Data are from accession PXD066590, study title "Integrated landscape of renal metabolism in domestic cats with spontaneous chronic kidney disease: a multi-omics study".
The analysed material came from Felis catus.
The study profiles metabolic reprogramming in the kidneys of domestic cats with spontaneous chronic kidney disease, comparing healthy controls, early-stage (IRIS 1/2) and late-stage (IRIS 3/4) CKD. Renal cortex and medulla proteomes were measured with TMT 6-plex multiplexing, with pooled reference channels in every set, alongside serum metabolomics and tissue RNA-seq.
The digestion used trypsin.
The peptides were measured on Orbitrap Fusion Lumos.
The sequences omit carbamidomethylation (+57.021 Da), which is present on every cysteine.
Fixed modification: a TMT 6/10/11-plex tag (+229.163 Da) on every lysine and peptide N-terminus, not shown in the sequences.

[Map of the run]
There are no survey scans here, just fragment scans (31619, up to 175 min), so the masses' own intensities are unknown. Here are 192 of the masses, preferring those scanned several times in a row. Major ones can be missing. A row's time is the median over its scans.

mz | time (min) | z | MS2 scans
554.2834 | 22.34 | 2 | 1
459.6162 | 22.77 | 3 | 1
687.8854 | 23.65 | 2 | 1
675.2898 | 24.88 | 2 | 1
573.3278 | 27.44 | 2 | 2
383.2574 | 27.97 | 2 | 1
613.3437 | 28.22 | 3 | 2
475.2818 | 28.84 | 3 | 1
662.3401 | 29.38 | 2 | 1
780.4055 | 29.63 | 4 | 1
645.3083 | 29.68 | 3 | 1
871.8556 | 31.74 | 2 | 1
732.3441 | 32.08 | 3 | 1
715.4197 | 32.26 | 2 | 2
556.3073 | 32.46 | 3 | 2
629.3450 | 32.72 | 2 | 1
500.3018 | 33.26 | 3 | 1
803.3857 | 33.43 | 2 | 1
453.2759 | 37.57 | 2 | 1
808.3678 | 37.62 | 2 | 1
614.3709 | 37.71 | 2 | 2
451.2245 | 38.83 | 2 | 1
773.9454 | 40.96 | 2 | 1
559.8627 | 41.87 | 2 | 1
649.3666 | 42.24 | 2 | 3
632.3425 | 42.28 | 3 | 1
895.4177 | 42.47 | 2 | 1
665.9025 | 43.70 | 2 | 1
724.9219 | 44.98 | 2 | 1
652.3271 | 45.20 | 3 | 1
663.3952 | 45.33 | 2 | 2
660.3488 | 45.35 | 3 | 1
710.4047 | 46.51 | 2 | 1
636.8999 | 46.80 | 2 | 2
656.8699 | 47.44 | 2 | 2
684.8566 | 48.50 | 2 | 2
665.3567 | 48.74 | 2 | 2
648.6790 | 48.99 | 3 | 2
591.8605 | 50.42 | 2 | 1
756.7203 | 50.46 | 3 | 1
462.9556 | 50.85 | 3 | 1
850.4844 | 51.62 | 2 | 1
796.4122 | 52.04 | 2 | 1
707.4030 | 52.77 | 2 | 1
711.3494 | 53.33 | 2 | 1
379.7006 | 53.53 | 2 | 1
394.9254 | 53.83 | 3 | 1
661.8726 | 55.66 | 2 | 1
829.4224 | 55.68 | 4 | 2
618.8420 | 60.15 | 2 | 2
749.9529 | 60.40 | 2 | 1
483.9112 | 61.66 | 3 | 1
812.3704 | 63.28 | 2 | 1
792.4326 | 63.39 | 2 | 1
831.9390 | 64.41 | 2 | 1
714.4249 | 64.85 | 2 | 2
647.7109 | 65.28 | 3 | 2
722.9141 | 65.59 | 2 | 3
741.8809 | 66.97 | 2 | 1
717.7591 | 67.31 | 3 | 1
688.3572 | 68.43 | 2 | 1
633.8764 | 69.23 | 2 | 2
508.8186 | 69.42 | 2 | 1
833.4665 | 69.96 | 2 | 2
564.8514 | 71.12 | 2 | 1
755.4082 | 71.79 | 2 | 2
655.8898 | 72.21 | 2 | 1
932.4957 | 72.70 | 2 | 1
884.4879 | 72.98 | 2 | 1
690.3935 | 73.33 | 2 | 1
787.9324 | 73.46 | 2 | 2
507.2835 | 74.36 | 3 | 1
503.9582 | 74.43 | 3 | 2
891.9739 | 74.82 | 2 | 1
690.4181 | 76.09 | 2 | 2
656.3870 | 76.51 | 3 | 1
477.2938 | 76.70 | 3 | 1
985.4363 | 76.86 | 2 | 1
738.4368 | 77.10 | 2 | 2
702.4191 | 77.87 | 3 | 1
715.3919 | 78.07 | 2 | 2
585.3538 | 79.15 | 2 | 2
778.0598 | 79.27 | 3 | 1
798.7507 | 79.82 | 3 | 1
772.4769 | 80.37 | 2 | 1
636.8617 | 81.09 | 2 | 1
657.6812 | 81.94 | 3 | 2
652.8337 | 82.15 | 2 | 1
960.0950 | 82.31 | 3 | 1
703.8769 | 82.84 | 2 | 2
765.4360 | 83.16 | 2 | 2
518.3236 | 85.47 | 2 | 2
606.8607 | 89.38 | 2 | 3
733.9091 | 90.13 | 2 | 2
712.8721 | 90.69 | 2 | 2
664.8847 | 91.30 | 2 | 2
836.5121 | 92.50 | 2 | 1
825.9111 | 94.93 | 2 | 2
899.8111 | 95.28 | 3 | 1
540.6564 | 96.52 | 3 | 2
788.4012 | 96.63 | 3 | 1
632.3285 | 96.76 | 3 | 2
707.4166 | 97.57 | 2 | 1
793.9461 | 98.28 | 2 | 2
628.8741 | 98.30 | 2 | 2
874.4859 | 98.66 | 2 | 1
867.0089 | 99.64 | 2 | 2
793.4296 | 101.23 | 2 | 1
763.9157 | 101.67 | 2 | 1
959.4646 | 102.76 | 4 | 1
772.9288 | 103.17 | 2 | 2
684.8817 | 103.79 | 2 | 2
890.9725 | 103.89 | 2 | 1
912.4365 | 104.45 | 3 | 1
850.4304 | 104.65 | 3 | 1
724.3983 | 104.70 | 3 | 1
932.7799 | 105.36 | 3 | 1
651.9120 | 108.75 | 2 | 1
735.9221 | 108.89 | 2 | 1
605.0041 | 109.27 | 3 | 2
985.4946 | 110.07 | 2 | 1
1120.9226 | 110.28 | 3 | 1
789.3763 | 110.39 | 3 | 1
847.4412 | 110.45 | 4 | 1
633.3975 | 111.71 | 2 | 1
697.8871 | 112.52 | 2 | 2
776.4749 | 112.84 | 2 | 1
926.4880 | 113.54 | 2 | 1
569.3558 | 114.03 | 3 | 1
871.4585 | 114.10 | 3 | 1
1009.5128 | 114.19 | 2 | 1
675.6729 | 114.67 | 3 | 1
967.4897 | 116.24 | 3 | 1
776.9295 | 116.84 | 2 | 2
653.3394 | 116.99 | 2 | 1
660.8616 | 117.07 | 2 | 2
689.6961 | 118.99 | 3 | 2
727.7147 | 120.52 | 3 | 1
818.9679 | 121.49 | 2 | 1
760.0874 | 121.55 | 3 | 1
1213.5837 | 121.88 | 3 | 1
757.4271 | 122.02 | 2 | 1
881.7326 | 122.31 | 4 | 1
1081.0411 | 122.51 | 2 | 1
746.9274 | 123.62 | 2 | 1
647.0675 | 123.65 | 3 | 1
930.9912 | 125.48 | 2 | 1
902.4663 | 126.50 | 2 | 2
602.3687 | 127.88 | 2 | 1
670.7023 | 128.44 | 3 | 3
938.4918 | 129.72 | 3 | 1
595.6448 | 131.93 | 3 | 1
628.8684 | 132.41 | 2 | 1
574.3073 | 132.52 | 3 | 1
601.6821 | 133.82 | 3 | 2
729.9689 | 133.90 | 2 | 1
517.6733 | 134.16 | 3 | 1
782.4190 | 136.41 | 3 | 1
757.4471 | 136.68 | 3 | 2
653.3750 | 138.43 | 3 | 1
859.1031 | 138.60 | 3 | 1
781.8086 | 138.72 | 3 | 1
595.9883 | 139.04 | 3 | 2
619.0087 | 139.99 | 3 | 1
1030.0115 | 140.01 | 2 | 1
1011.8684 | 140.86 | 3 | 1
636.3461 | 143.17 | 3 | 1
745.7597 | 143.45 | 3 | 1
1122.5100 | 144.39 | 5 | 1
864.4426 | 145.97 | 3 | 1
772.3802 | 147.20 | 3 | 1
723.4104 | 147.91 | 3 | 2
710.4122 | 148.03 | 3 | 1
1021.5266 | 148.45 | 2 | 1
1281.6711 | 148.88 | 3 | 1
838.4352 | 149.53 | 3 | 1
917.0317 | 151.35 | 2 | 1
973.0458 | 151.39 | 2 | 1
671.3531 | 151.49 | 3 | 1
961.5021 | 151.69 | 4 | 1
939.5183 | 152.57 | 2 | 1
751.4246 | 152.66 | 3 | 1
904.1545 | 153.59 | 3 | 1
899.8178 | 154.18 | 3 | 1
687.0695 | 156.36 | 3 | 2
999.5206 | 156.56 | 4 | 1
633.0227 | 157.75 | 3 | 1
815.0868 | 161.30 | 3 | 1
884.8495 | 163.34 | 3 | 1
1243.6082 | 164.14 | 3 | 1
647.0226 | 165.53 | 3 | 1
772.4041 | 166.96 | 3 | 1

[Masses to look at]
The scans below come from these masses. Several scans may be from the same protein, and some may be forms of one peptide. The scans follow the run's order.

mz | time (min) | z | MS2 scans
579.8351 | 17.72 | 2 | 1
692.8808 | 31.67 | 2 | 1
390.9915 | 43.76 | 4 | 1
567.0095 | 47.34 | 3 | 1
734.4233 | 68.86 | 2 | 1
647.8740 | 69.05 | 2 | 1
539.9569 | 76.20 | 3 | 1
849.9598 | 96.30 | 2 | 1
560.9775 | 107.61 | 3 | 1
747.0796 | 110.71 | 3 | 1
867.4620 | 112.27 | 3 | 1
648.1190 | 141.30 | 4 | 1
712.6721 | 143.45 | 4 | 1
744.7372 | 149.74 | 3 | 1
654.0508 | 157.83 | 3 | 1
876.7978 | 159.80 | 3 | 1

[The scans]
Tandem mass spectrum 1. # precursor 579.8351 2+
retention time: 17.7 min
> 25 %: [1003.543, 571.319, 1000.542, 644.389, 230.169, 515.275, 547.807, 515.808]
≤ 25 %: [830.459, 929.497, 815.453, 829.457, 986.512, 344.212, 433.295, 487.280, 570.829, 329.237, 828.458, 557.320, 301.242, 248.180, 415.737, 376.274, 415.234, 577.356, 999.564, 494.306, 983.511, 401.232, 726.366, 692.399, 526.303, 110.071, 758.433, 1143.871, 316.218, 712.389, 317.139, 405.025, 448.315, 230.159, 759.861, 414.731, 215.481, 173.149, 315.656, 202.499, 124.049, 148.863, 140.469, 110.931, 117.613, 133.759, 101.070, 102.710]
Peak annotations: 376.27 y1 +K, 433.30 y2 +G, 644.39 y4 +PN, 758.43 y5 +N, 815.45 y6 +G, 344.21 b1 +N, 401.23 b2 +G, 515.28 b3 +N, 726.37 b5 +PN, 316.22 a1, 487.28 a3, 570.83 parent-H2O++, 571.32 parent-NH3++, 230.17 tag ion
Possible sequences:
* NGNPNGK | very high
Source protein: Carboxylic ester hydrolase (CES2, A0ABI7W7D5)

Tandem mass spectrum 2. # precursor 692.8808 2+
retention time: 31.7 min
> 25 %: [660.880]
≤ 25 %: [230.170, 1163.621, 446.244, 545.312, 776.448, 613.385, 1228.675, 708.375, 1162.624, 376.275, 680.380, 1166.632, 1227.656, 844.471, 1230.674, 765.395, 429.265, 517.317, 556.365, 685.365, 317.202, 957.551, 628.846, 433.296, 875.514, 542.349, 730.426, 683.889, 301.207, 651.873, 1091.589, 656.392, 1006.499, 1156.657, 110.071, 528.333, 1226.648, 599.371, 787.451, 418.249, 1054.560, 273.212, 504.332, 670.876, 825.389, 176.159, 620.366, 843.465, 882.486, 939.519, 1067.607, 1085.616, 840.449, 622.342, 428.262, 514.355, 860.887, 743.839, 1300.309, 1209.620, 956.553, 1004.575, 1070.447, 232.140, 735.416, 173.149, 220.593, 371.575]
Peak annotations: 376.28 y1 +K, 620.37 y3 +PM[Oxidation], 840.45 y5 +YG, 939.52 y6 +V, 317.20 b1 +S, 446.24 b2 +E, 545.31 b3 +V, 708.38 b4 +Y, 765.40 b5 +G, 556.37 y3-CH4SO, 613.39 y4-CH4SO, 776.45 y5-CH4SO, 875.51 y6-CH4SO, 418.25 a2, 517.32 a3, 680.38 a4, 660.88 parent-CH4SO++, 230.17 tag ion
Possible sequences:
* SEVYGPM[Oxidation]K | very high
Source protein: Aminopeptidase N (ANPEP, P79171)
Apparently also in the isolation window: AQLGGPEAGK, charge 2, m/z 693.41; its peaks: 429.27 b2, 433.30 y2, 504.33 y3, 542.35 b3, 599.37 b4, 656.39 b5, 730.43 y5, 787.45 y6, 844.47 y7, 882.49 b7, 957.55 y8, 1085.62 y9

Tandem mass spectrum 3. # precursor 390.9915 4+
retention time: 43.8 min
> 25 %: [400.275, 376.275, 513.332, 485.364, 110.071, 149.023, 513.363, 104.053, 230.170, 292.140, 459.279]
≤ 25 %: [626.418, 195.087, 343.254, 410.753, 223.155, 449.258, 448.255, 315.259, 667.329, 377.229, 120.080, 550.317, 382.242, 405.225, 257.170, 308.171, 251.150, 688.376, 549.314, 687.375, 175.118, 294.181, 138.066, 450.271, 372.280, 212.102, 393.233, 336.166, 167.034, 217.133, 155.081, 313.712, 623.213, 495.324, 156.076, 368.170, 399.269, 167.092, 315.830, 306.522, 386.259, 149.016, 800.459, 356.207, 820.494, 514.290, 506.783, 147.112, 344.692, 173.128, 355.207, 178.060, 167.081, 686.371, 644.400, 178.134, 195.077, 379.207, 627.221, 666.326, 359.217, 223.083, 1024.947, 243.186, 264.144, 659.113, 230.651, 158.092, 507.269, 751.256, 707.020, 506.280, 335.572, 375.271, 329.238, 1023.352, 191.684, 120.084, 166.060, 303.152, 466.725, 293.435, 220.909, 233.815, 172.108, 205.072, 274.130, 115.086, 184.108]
Peak annotations: 376.28 y1 +K, 513.33 y2 +H, 257.17 y2++, 626.42 y3 +I, 313.71 y3++, 382.24 y4++ +H, 820.49 y5 +G, 410.75 y5++, 459.28 y6++ +P, 306.52 y6+++, 343.25 b1 +I, 400.28 b2 +G, 513.36 b3 +I, 644.40 b4 +M, 495.32 y2-H2O, 315.26 a1, 372.28 a2, 485.36 a3, 155.08 internal PG, 167.09 internal GH-CO, 195.09 internal GH, 223.16 internal HI-CO, 251.15 internal HI, 292.14 internal PGH, 308.17 internal GHI, 405.23 internal PGHI, 104.05 Imm-M, 110.07 Imm-H, 230.17 tag ion
Possible sequences:
* IGIMPGHIHK | very high
Source protein: Succinate--CoA ligase [ADP/GDP-forming] subunit alpha, mitochondrial (SUCLG1, A0ABI7VZX1)

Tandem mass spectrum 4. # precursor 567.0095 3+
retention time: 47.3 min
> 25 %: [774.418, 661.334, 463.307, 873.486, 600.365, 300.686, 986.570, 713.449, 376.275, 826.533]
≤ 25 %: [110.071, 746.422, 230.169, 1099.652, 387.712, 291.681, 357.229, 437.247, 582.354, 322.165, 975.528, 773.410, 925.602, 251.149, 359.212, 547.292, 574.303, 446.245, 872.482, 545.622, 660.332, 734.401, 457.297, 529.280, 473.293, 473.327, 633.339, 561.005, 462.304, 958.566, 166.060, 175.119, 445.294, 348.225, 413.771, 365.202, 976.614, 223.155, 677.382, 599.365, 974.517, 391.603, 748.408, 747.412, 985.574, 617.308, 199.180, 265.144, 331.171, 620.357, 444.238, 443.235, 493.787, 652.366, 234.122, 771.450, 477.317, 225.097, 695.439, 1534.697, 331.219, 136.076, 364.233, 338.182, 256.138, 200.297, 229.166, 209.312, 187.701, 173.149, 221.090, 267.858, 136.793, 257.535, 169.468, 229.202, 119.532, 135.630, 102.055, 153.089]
Peak annotations: 376.28 y1 +K, 463.31 y2 +S, 600.37 y3 +H, 300.69 y3++, 713.45 y4 +I, 357.23 y4++, 826.53 y5 +I, 413.77 y5++, 925.60 y6 +V, 359.21 b1 +E, 446.25 b2 +S, 547.29 b3 +T, 661.33 b4 +N, 774.42 b5 +I, 873.49 b6 +V, 986.57 b7 +I, 1099.65 b8 +I, 445.29 y2-H2O, 223.16 y2-H2O++, 582.35 y3-H2O, 291.68 y3-H2O++, 695.44 y4-H2O, 348.23 y4-H2O++, 529.28 b3-H2O, 331.22 a1, 633.34 a4, 746.42 a5, 561.01 parent-H2O+++, 225.10 internal HS, 251.15 internal IH, 338.18 internal IHS, 364.23 internal IIH, 102.06 Imm-E, 110.07 Imm-H, 230.17 tag ion
Possible sequences:
* ESTNIVIIHSK | very high
Source protein: Aminopeptidase N (ANPEP, P79171)

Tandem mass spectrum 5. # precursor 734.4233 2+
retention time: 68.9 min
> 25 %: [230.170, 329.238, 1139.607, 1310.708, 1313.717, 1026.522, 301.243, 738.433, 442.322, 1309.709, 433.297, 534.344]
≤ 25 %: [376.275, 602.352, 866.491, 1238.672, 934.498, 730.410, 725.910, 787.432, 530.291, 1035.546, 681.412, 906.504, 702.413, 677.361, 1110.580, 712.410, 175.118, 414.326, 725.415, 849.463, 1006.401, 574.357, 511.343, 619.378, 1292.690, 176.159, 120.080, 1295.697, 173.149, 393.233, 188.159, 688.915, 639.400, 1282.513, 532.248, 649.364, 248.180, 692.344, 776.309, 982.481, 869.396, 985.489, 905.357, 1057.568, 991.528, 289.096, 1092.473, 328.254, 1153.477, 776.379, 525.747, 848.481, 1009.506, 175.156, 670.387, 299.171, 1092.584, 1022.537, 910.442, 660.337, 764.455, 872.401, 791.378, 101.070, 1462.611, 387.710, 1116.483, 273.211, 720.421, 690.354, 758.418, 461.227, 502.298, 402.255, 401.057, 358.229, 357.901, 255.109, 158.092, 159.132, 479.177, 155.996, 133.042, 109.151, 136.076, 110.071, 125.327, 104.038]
Peak annotations: 376.28 y1 +K, 433.30 y2 +G, 534.34 y3 +T, 681.41 y4 +F, 738.43 y5 +G, 866.49 y6 +Q, 1026.52 y7 +C, 1139.61 y8 +I, 329.24 b1 +V, 442.32 b2 +I, 602.35 b3 +C, 730.41 b4 +Q, 787.43 b5 +G, 934.50 b6 +F, 1035.55 b7 +T, 720.42 y5-H2O, 848.48 y6-H2O, 849.46 y6-NH3, 301.24 a1, 414.33 a2, 574.36 a3, 702.41 a4, 906.50 a6, 725.42 parent-H2O++, 725.91 parent-NH3++, 289.10 internal CQ, 101.07 Imm-Q, 120.08 Imm-F, 133.04 Imm-C(cam), 230.17 tag ion
Possible sequences:
* VICQGFTGK | very high
Source protein: Succinate--CoA ligase [ADP/GDP-forming] subunit alpha, mitochondrial (SUCLG1, A0ABI7VZX1)

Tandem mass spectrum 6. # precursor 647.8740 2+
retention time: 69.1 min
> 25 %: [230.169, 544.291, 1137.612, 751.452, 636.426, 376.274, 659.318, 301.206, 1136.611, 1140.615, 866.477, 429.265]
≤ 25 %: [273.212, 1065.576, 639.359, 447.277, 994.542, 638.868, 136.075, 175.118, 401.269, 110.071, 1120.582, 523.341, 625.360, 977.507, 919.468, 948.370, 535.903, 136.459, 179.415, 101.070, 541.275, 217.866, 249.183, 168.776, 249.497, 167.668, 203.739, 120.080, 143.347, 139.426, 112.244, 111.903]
Peak annotations: 376.27 y1 +K, 523.34 y2 +F, 636.43 y3 +L, 751.45 y4 +D, 866.48 y5 +N[Deamidated], 994.54 y6 +Q, 301.21 b1 +A, 429.27 b2 +Q, 544.29 b3 +N[Deamidated], 659.32 b4 +D, 919.47 b6 +LF, 977.51 y6-NH3, 273.21 a1, 401.27 a2, 638.87 parent-H2O++, 639.36 parent-NH3++, 101.07 Imm-Q, 120.08 Imm-F, 230.17 tag ion
Possible sequences:
* AQN[Deamidated]DLFK | very high
Source protein: Aminopeptidase N (ANPEP, P79171)

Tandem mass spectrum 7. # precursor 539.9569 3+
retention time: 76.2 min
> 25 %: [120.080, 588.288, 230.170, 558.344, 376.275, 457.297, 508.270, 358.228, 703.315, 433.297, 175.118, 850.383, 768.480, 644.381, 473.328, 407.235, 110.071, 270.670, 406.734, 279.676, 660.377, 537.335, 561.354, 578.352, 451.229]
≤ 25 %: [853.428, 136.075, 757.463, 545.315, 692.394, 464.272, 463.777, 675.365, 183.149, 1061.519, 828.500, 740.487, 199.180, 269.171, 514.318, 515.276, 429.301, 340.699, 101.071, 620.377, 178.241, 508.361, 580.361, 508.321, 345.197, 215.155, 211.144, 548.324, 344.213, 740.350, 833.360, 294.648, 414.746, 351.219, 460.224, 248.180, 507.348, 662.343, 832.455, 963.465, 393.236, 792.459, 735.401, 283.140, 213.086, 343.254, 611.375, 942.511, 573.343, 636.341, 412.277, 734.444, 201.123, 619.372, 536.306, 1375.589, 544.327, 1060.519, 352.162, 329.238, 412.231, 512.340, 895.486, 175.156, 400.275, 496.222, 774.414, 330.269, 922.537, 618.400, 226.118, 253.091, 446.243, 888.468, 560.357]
Peak annotations: 175.12 y1 +R, 451.23 y3 +FE, 226.12 y3++, 588.29 y4 +H, 294.65 y4++, 703.32 y5 +N[Deamidated], 352.16 y5++, 850.38 y6 +F, 963.47 y7 +L, 1060.52 y8 +P, 358.23 b1 +Q, 457.30 b2 +V, 558.34 b3 +T, 768.48 b5 +PL, 833.36 y6-NH3, 429.30 a2, 740.49 a5, 101.07 Imm-Q, 110.07 Imm-H, 120.08 Imm-F, 230.17 tag ion
Possible sequences:
* QVTPLFN[Deamidated]HFER | very high
Source protein: Aminopeptidase N (ANPEP, P79171)

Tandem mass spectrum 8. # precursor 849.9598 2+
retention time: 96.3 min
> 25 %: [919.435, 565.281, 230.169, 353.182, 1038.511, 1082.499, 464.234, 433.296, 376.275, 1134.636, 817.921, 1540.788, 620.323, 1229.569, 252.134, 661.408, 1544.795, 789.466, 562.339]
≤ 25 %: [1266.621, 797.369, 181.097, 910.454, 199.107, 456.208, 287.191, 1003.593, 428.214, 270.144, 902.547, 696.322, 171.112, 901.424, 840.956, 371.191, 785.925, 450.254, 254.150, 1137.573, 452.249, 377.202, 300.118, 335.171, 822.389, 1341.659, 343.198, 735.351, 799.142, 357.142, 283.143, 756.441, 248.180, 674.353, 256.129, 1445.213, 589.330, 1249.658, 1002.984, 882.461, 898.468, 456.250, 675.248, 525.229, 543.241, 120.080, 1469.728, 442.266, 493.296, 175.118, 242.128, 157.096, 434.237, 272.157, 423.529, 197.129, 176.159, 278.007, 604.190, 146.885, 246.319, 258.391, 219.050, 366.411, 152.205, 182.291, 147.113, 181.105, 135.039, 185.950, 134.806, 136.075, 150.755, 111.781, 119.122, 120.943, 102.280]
Peak annotations: 376.28 y1 +K, 433.30 y2 +G, 562.34 y3 +E, 661.41 y4 +V, 789.47 y5 +Q, 902.55 y6 +I, 1003.59 y7 +T, 1134.64 y8 +M, 1249.66 y9 +D, 287.19 b1 +G, 450.25 b2 +Y, 565.28 b3 +D, 696.32 b4 +M, 797.37 b5 +T, 910.45 b6 +I, 1038.51 b7 +Q, 1137.57 b8 +V, 1266.62 b9 +E, 493.30 y7-H2O++, 882.46 a6, 840.96 parent-H2O++, 343.20 internal TIQ, 442.27 internal TIQV, 136.08 Imm-Y, 230.17 tag ion
Possible sequences:
* GYDMTIQVEGK | very high
Source protein: Pregnancy zone protein-like (PZP, A0ABI7YCX2)

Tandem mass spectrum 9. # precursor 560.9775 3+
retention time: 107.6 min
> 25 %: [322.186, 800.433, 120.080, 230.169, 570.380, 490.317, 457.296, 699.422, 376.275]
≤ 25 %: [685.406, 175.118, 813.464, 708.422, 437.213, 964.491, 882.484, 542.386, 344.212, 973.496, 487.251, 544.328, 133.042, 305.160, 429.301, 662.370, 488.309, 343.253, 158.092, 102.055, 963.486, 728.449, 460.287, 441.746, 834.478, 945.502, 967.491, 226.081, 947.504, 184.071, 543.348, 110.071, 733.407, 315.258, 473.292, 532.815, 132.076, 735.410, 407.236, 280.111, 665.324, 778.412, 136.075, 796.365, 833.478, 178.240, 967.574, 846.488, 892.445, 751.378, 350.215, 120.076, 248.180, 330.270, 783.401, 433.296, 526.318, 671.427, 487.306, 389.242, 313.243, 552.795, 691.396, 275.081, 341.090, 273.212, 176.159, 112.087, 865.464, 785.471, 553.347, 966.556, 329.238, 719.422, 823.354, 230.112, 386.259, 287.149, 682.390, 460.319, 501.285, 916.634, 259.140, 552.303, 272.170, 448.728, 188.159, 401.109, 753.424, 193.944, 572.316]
Peak annotations: 376.28 y1 +K, 490.32 y2 +N, 708.42 y4 +FA, 343.25 b1 +I, 457.30 b2 +N, 570.38 b3 +I, 699.42 b4 +E, 813.46 b5 +N, 973.50 b6 +C, 473.29 y2-NH3, 543.35 y3-H2O, 544.33 y3-NH3, 691.40 y4-NH3, 682.39 b4-NH3, 315.26 a1, 429.30 a2, 542.39 a3, 671.43 a4, 785.47 a5, 945.50 a6, 102.06 Imm-E, 120.08 Imm-F, 133.04 Imm-C(cam), 230.17 tag ion
Possible sequences:
* INIENCFANK | very high
Source protein: Pregnancy zone protein-like (PZP, A0ABI7YCX2)
Apparently also in the isolation window: NILDDFR, charge 2, m/z 561.31; its peaks: 175.12 y1, 322.19 y2, 437.21 y3, 665.32 y5, 685.41 b4, 778.41 y6, 800.43 b5, 947.50 b6

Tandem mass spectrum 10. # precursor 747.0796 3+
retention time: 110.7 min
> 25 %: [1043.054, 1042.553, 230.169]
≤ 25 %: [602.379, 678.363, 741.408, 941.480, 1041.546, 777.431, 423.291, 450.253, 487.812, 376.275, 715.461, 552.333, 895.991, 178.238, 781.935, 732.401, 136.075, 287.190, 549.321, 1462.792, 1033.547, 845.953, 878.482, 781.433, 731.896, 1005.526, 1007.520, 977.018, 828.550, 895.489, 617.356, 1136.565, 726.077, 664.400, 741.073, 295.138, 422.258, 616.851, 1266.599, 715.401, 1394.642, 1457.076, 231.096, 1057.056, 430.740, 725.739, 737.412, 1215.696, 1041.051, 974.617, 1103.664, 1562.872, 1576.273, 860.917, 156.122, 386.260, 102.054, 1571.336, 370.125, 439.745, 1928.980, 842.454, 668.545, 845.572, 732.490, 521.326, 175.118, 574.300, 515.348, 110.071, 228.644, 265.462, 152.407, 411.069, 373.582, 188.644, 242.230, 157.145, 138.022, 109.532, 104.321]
Peak annotations: 376.28 y1 +K, 732.49 y4 +LSR, 845.57 y5 +L, 423.29 y5++, 974.62 y6 +E, 487.81 y6++, 1103.66 y7 +E, 552.33 y7++, 616.85 y8++ +E, 1462.79 y10 +TE, 731.90 y10++, 781.43 y11++ +V, 845.95 y12++ +E, 895.49 y13++ +V, 977.02 y14++ +Y, 287.19 b1 +G, 450.25 b2 +Y, 549.32 b3 +V, 678.36 b4 +E, 777.43 b5 +V, 878.48 b6 +T, 1007.52 b7 +E, 1136.57 b8 +E, 1394.64 b10 +EE, 515.35 y2-NH3, 602.38 y3-NH3, 715.46 y4-NH3, 828.55 y5-NH3, 422.26 a2, 521.33 a3, 741.07 parent-H2O+++, 741.41 parent-NH3+++, 231.10 internal TE, 102.05 Imm-E, 136.08 Imm-Y, 230.17 tag ion, 617.36 y8++ 13C, 732.40 y10++ 13C, 781.94 y11++ 13C, 895.99 y13++ 13C
Possible sequences:
* GYVEVTEEEELLSRK | very high
Source protein: Carboxylic ester hydrolase (CES2, A0ABI7W7D5)

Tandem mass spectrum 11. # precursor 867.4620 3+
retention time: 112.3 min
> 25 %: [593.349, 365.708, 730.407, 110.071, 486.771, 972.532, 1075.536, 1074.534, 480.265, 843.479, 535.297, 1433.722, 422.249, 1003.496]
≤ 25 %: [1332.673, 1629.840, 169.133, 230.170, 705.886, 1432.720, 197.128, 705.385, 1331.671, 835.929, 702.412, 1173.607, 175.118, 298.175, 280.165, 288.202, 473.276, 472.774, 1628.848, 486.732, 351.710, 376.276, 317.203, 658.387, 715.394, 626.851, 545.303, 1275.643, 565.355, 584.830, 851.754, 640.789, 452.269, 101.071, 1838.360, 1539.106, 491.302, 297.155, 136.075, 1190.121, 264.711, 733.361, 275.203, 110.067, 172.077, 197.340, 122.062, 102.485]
Peak annotations: 175.12 y1 +R, 288.20 y2 +I, 545.30 y4 +QE, 658.39 y5 +I, 1003.50 y8 +CGQ, 1074.53 y9 +A, 1173.61 y10 +V, 1331.67 y12 +GT, 1432.72 y13 +T, 1628.85 y15 +PV, 317.20 b1 +S, 480.27 b2 +Y, 593.35 b3 +L, 730.41 b4 +H, 365.71 b4++, 422.25 b5++ +L, 972.53 b6 +E, 486.77 b6++, 535.30 b7++ +P, 584.83 b8++ +V, 705.39 b11-H2O++, 452.27 a2, 565.36 a3, 702.41 a4, 169.13 internal PV-CO, 197.13 internal PV, 280.17 internal PVT-H2O, 298.18 internal PVT, 101.07 Imm-Q, 110.07 Imm-H, 136.08 Imm-Y, 230.17 tag ion, 705.89 b11-H2O++ 13C, 1075.54 y9 13C, 1433.72 y13 13C
Possible sequences:
* SYLHLEPVTGTVACGQIQEIR | very high
Source protein: Pregnancy zone protein-like (PZP, A0ABI7YCX2)

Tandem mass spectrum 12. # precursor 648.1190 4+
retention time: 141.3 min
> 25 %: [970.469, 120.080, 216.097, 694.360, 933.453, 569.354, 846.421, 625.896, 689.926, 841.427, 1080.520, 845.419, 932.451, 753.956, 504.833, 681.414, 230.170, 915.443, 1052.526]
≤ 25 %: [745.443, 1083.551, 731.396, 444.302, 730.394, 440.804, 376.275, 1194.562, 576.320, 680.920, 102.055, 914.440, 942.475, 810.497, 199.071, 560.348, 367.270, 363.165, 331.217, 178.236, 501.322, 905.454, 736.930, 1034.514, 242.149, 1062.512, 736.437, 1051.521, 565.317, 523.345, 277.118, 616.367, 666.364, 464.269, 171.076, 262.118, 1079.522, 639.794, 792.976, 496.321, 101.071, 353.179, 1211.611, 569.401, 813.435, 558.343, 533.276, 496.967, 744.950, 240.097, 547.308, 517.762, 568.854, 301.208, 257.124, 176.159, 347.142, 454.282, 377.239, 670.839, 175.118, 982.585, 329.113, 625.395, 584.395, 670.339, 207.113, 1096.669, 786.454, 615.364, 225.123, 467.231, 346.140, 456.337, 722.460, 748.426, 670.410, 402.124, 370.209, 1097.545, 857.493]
Peak annotations: 376.28 y1 +K, 367.27 y2++ +K, 440.80 y3++ +F, 504.83 y4++ +Q, 569.35 y5++ +E, 625.90 y6++ +L, 689.93 y7++ +Q, 753.96 y8++ +Q, 810.50 y9++ +L, 377.24 b1 +F, 464.27 b2 +S, 565.32 b3 +T, 694.36 b4 +E, 841.43 b5 +F, 970.47 b6 +E, 1083.55 b7 +L, 1211.61 b8 +Q, 496.32 y4-NH3++, 560.35 y5-H2O++, 680.92 y7-H2O++, 681.41 y7-NH3++, 744.95 y8-H2O++, 745.44 y8-NH3++, 547.31 b3-H2O, 666.36 a4, 813.44 a5, 942.48 a6, 242.15 internal LQ, 257.12 internal QQ, 277.12 internal EF, 370.21 internal LQQ, 101.07 Imm-Q, 102.06 Imm-E, 120.08 Imm-F, 230.17 tag ion
Possible sequences:
* FSTEFELQQLEQFKK | very high
Source protein: Aminopeptidase N (ANPEP, P79171)

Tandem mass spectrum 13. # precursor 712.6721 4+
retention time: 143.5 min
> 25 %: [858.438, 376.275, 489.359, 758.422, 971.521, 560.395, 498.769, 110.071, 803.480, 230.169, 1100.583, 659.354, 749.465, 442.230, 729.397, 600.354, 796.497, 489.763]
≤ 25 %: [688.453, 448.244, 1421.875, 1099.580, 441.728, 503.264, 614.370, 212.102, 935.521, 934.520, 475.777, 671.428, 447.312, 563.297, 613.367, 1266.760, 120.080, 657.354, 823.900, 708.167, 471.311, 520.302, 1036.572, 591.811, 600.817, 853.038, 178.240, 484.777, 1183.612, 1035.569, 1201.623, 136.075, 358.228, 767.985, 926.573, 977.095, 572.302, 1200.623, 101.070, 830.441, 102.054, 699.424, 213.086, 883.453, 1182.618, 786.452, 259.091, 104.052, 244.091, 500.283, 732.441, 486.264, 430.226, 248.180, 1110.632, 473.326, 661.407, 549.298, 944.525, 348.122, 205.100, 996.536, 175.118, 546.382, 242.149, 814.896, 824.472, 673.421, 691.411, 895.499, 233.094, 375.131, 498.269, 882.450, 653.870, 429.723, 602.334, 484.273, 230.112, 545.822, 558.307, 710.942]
Peak annotations: 175.12 y1 +R, 749.47 y7, 1421.88 y11, 767.99 y12++ +I, 796.50 y13++ +G, 853.04 y14++ +L, 926.57 y15++ +F, 977.10 y16++ +T, 503.26 b3 +GTD, 602.33 b4 +V, 659.35 b5 +G, 758.42 b6 +V, 448.24 b7++ +H, 996.54 b8 +T, 498.77 b8++, 572.30 b9++ +F, 657.35 b11++ +LG, 732.44 y7-NH3, 489.76 b8-H2O++, 563.30 b9-H2O++, 708.17 parent-H2O++++, 673.42 internal PFAK, 110.07 Imm-H, 120.08 Imm-F, 230.17 tag ion
Possible sequences:
* GTDVGVHTFLGIPFAKPPLGPLR | very high
Source protein: Carboxylic ester hydrolase (CES2, A0ABI7W7D5)

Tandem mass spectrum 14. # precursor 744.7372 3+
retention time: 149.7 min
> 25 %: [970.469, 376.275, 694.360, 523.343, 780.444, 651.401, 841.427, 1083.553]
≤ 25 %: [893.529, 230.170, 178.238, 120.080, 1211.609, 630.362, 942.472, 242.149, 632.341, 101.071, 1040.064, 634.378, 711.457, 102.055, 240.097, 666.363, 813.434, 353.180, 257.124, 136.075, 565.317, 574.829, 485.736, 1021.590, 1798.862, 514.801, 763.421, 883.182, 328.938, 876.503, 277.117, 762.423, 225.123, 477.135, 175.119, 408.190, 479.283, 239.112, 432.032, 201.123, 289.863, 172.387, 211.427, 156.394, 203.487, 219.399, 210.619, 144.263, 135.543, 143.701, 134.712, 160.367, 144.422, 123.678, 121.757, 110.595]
Against scan 12, the neutral mass is about 357.26 Da lighter. Shared peaks include scan 12's b3, b4, b5, b6, b7, b8 and y1.
Peak annotations: 376.28 y1 +K, 523.34 y2 +F, 651.40 y3 +Q, 780.44 y4 +E, 893.53 y5 +L, 1021.59 y6 +Q, 565.32 b3 +FST, 694.36 b4 +E, 841.43 b5 +F, 970.47 b6 +E, 1083.55 b7 +L, 1211.61 b8 +Q, 634.38 y3-NH3, 763.42 y4-NH3, 876.50 y5-NH3, 666.36 a4, 813.43 a5, 942.47 a6, 242.15 internal LQ, 257.12 internal QQ, 277.12 internal EF, 101.07 Imm-Q, 102.06 Imm-E, 120.08 Imm-F, 230.17 tag ion
Possible sequences:
* FSTEFELQQLEQFK | very high
Source protein: Aminopeptidase N (ANPEP, P79171)

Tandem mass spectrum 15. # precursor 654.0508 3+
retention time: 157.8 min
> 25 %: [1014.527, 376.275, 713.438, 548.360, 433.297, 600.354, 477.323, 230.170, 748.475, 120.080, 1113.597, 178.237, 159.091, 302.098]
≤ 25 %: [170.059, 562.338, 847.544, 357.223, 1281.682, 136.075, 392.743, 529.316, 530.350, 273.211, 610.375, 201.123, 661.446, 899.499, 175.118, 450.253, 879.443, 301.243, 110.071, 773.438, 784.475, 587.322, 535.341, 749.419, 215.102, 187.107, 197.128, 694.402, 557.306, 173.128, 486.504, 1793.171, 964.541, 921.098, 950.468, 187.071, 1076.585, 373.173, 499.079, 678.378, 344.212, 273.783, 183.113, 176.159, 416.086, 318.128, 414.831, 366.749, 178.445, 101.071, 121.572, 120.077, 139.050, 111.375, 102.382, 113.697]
Peak annotations: 376.28 y1 +K, 477.32 y2 +T, 548.36 y3 +A, 661.45 y4 +L, 748.48 y5 +S, 847.54 y6 +V, 529.32 b3 +GLE, 600.35 b4 +A, 713.44 b5 +I, 784.48 b6 +A, 899.50 b7 +N[Deamidated], 1014.53 b8 +D, 1113.60 b9 +V, 530.35 y3-H2O, 1281.68 b11-H2O, 173.13 internal SL-CO, 183.11 internal SL-H2O, 187.07 internal AN[Deamidated], 187.11 internal VS, 201.12 internal SL, 215.10 internal DV, 302.10 internal AN[Deamidated]D, 230.17 tag ion
Possible sequences:
* GLEAIAN[Deamidated]DVVSLATK | very high
Source protein: Acetyltransferase component of pyruvate dehydrogenase complex (DLAT, A0ABI7ZC99)

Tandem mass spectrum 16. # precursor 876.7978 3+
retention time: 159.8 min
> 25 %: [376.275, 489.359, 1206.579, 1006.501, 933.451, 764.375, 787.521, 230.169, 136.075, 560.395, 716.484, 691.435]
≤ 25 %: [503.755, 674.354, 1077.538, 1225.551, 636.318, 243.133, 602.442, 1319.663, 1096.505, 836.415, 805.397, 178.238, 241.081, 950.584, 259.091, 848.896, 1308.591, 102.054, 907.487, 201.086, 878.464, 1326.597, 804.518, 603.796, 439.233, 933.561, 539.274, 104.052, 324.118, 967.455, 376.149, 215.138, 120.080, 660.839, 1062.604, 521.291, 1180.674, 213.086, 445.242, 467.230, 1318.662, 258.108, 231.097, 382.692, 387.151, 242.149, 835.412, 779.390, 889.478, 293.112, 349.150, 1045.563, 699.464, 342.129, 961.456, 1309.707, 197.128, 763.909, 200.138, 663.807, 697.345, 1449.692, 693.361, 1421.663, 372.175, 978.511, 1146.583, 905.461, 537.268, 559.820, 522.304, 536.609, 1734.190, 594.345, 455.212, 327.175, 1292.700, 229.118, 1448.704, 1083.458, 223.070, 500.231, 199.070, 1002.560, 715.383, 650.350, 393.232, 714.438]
Peak annotations: 376.28 y1 +K, 489.36 y2 +I, 602.44 y3 +L, 716.48 y4 +N, 787.52 y5 +A, 950.58 y6 +Y, 1180.67 y8 +ET, 1309.71 y9 +E, 393.23 b1 +Y, 521.29 b2 +Q, 636.32 b3 +D, 764.38 b4 +Q, 1006.50 b6 +LE, 1077.54 b7 +A, 1206.58 b8 +E, 1319.66 b9 +I, 1448.70 b10 +E, 699.46 y4-NH3, 933.56 y6-NH3, 1292.70 y9-NH3, 978.51 a6, 201.09 internal EA, 213.09 internal ET-H2O, 215.14 internal LE-CO, 231.10 internal ET, 241.08 internal EE-H2O, 242.15 internal QL, 243.13 internal LE, 259.09 internal EE, 349.15 internal YAN, 372.18 internal EIE, 102.05 Imm-E, 136.08 Imm-Y, 230.17 tag ion
Possible sequences:
* YQDQLEAEIEETYANLIK | very high
Source protein: GB1/RHD3-type G domain-containing protein (ATL2, A0ABI7XFV2)

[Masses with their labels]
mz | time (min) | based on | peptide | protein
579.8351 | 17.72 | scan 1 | NGNPNGK | CES2
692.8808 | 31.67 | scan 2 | SEVYGPM[Oxidation]K | ANPEP
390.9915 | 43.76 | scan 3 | IGIMPGHIHK | SUCLG1
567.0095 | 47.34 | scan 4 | ESTNIVIIHSK | ANPEP
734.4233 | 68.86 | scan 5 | VICQGFTGK | SUCLG1
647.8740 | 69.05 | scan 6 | AQN[Deamidated]DLFK | ANPEP
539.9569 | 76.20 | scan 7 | QVTPLFN[Deamidated]HFER | ANPEP
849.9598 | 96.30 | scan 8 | GYDMTIQVEGK | PZP
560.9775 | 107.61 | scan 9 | INIENCFANK | PZP
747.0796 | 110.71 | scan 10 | GYVEVTEEEELLSRK | CES2
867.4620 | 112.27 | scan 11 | SYLHLEPVTGTVACGQIQEIR | PZP
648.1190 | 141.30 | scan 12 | FSTEFELQQLEQFKK | ANPEP
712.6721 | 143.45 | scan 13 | GTDVGVHTFLGIPFAKPPLGPLR | CES2
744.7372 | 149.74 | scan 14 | FSTEFELQQLEQFK | ANPEP
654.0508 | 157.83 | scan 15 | GLEAIAN[Deamidated]DVVSLATK | DLAT
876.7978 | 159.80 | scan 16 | YQDQLEAEIEETYANLIK | ATL2

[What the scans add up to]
- Scans 1, 10 and 13: 3 peptides of Carboxylic ester hydrolase (CES2, A0ABI7W7D5). These scans cover residues 69-91, 489-503 and 514-520 of its 611 residues.
- Scans 2, 4, 6, 7, 12 and 14: 6 peptides of Aminopeptidase N (ANPEP, P79171). These scans cover residues 113-123, 608-614, 713-720, 726-736 and 910-924 of its 967 residues.
- Scans 3 and 5: 2 peptides of Succinate--CoA ligase [ADP/GDP-forming] subunit alpha, mitochondrial (SUCLG1, A0ABI7VZX1). These scans cover residues 58-66 and 183-192 of its 371 residues.
- Scans 8, 9 and 11: 3 peptides of Pregnancy zone protein-like (PZP, A0ABI7YCX2). These scans cover residues 313-323, 455-475 and 556-565 of its 1485 residues.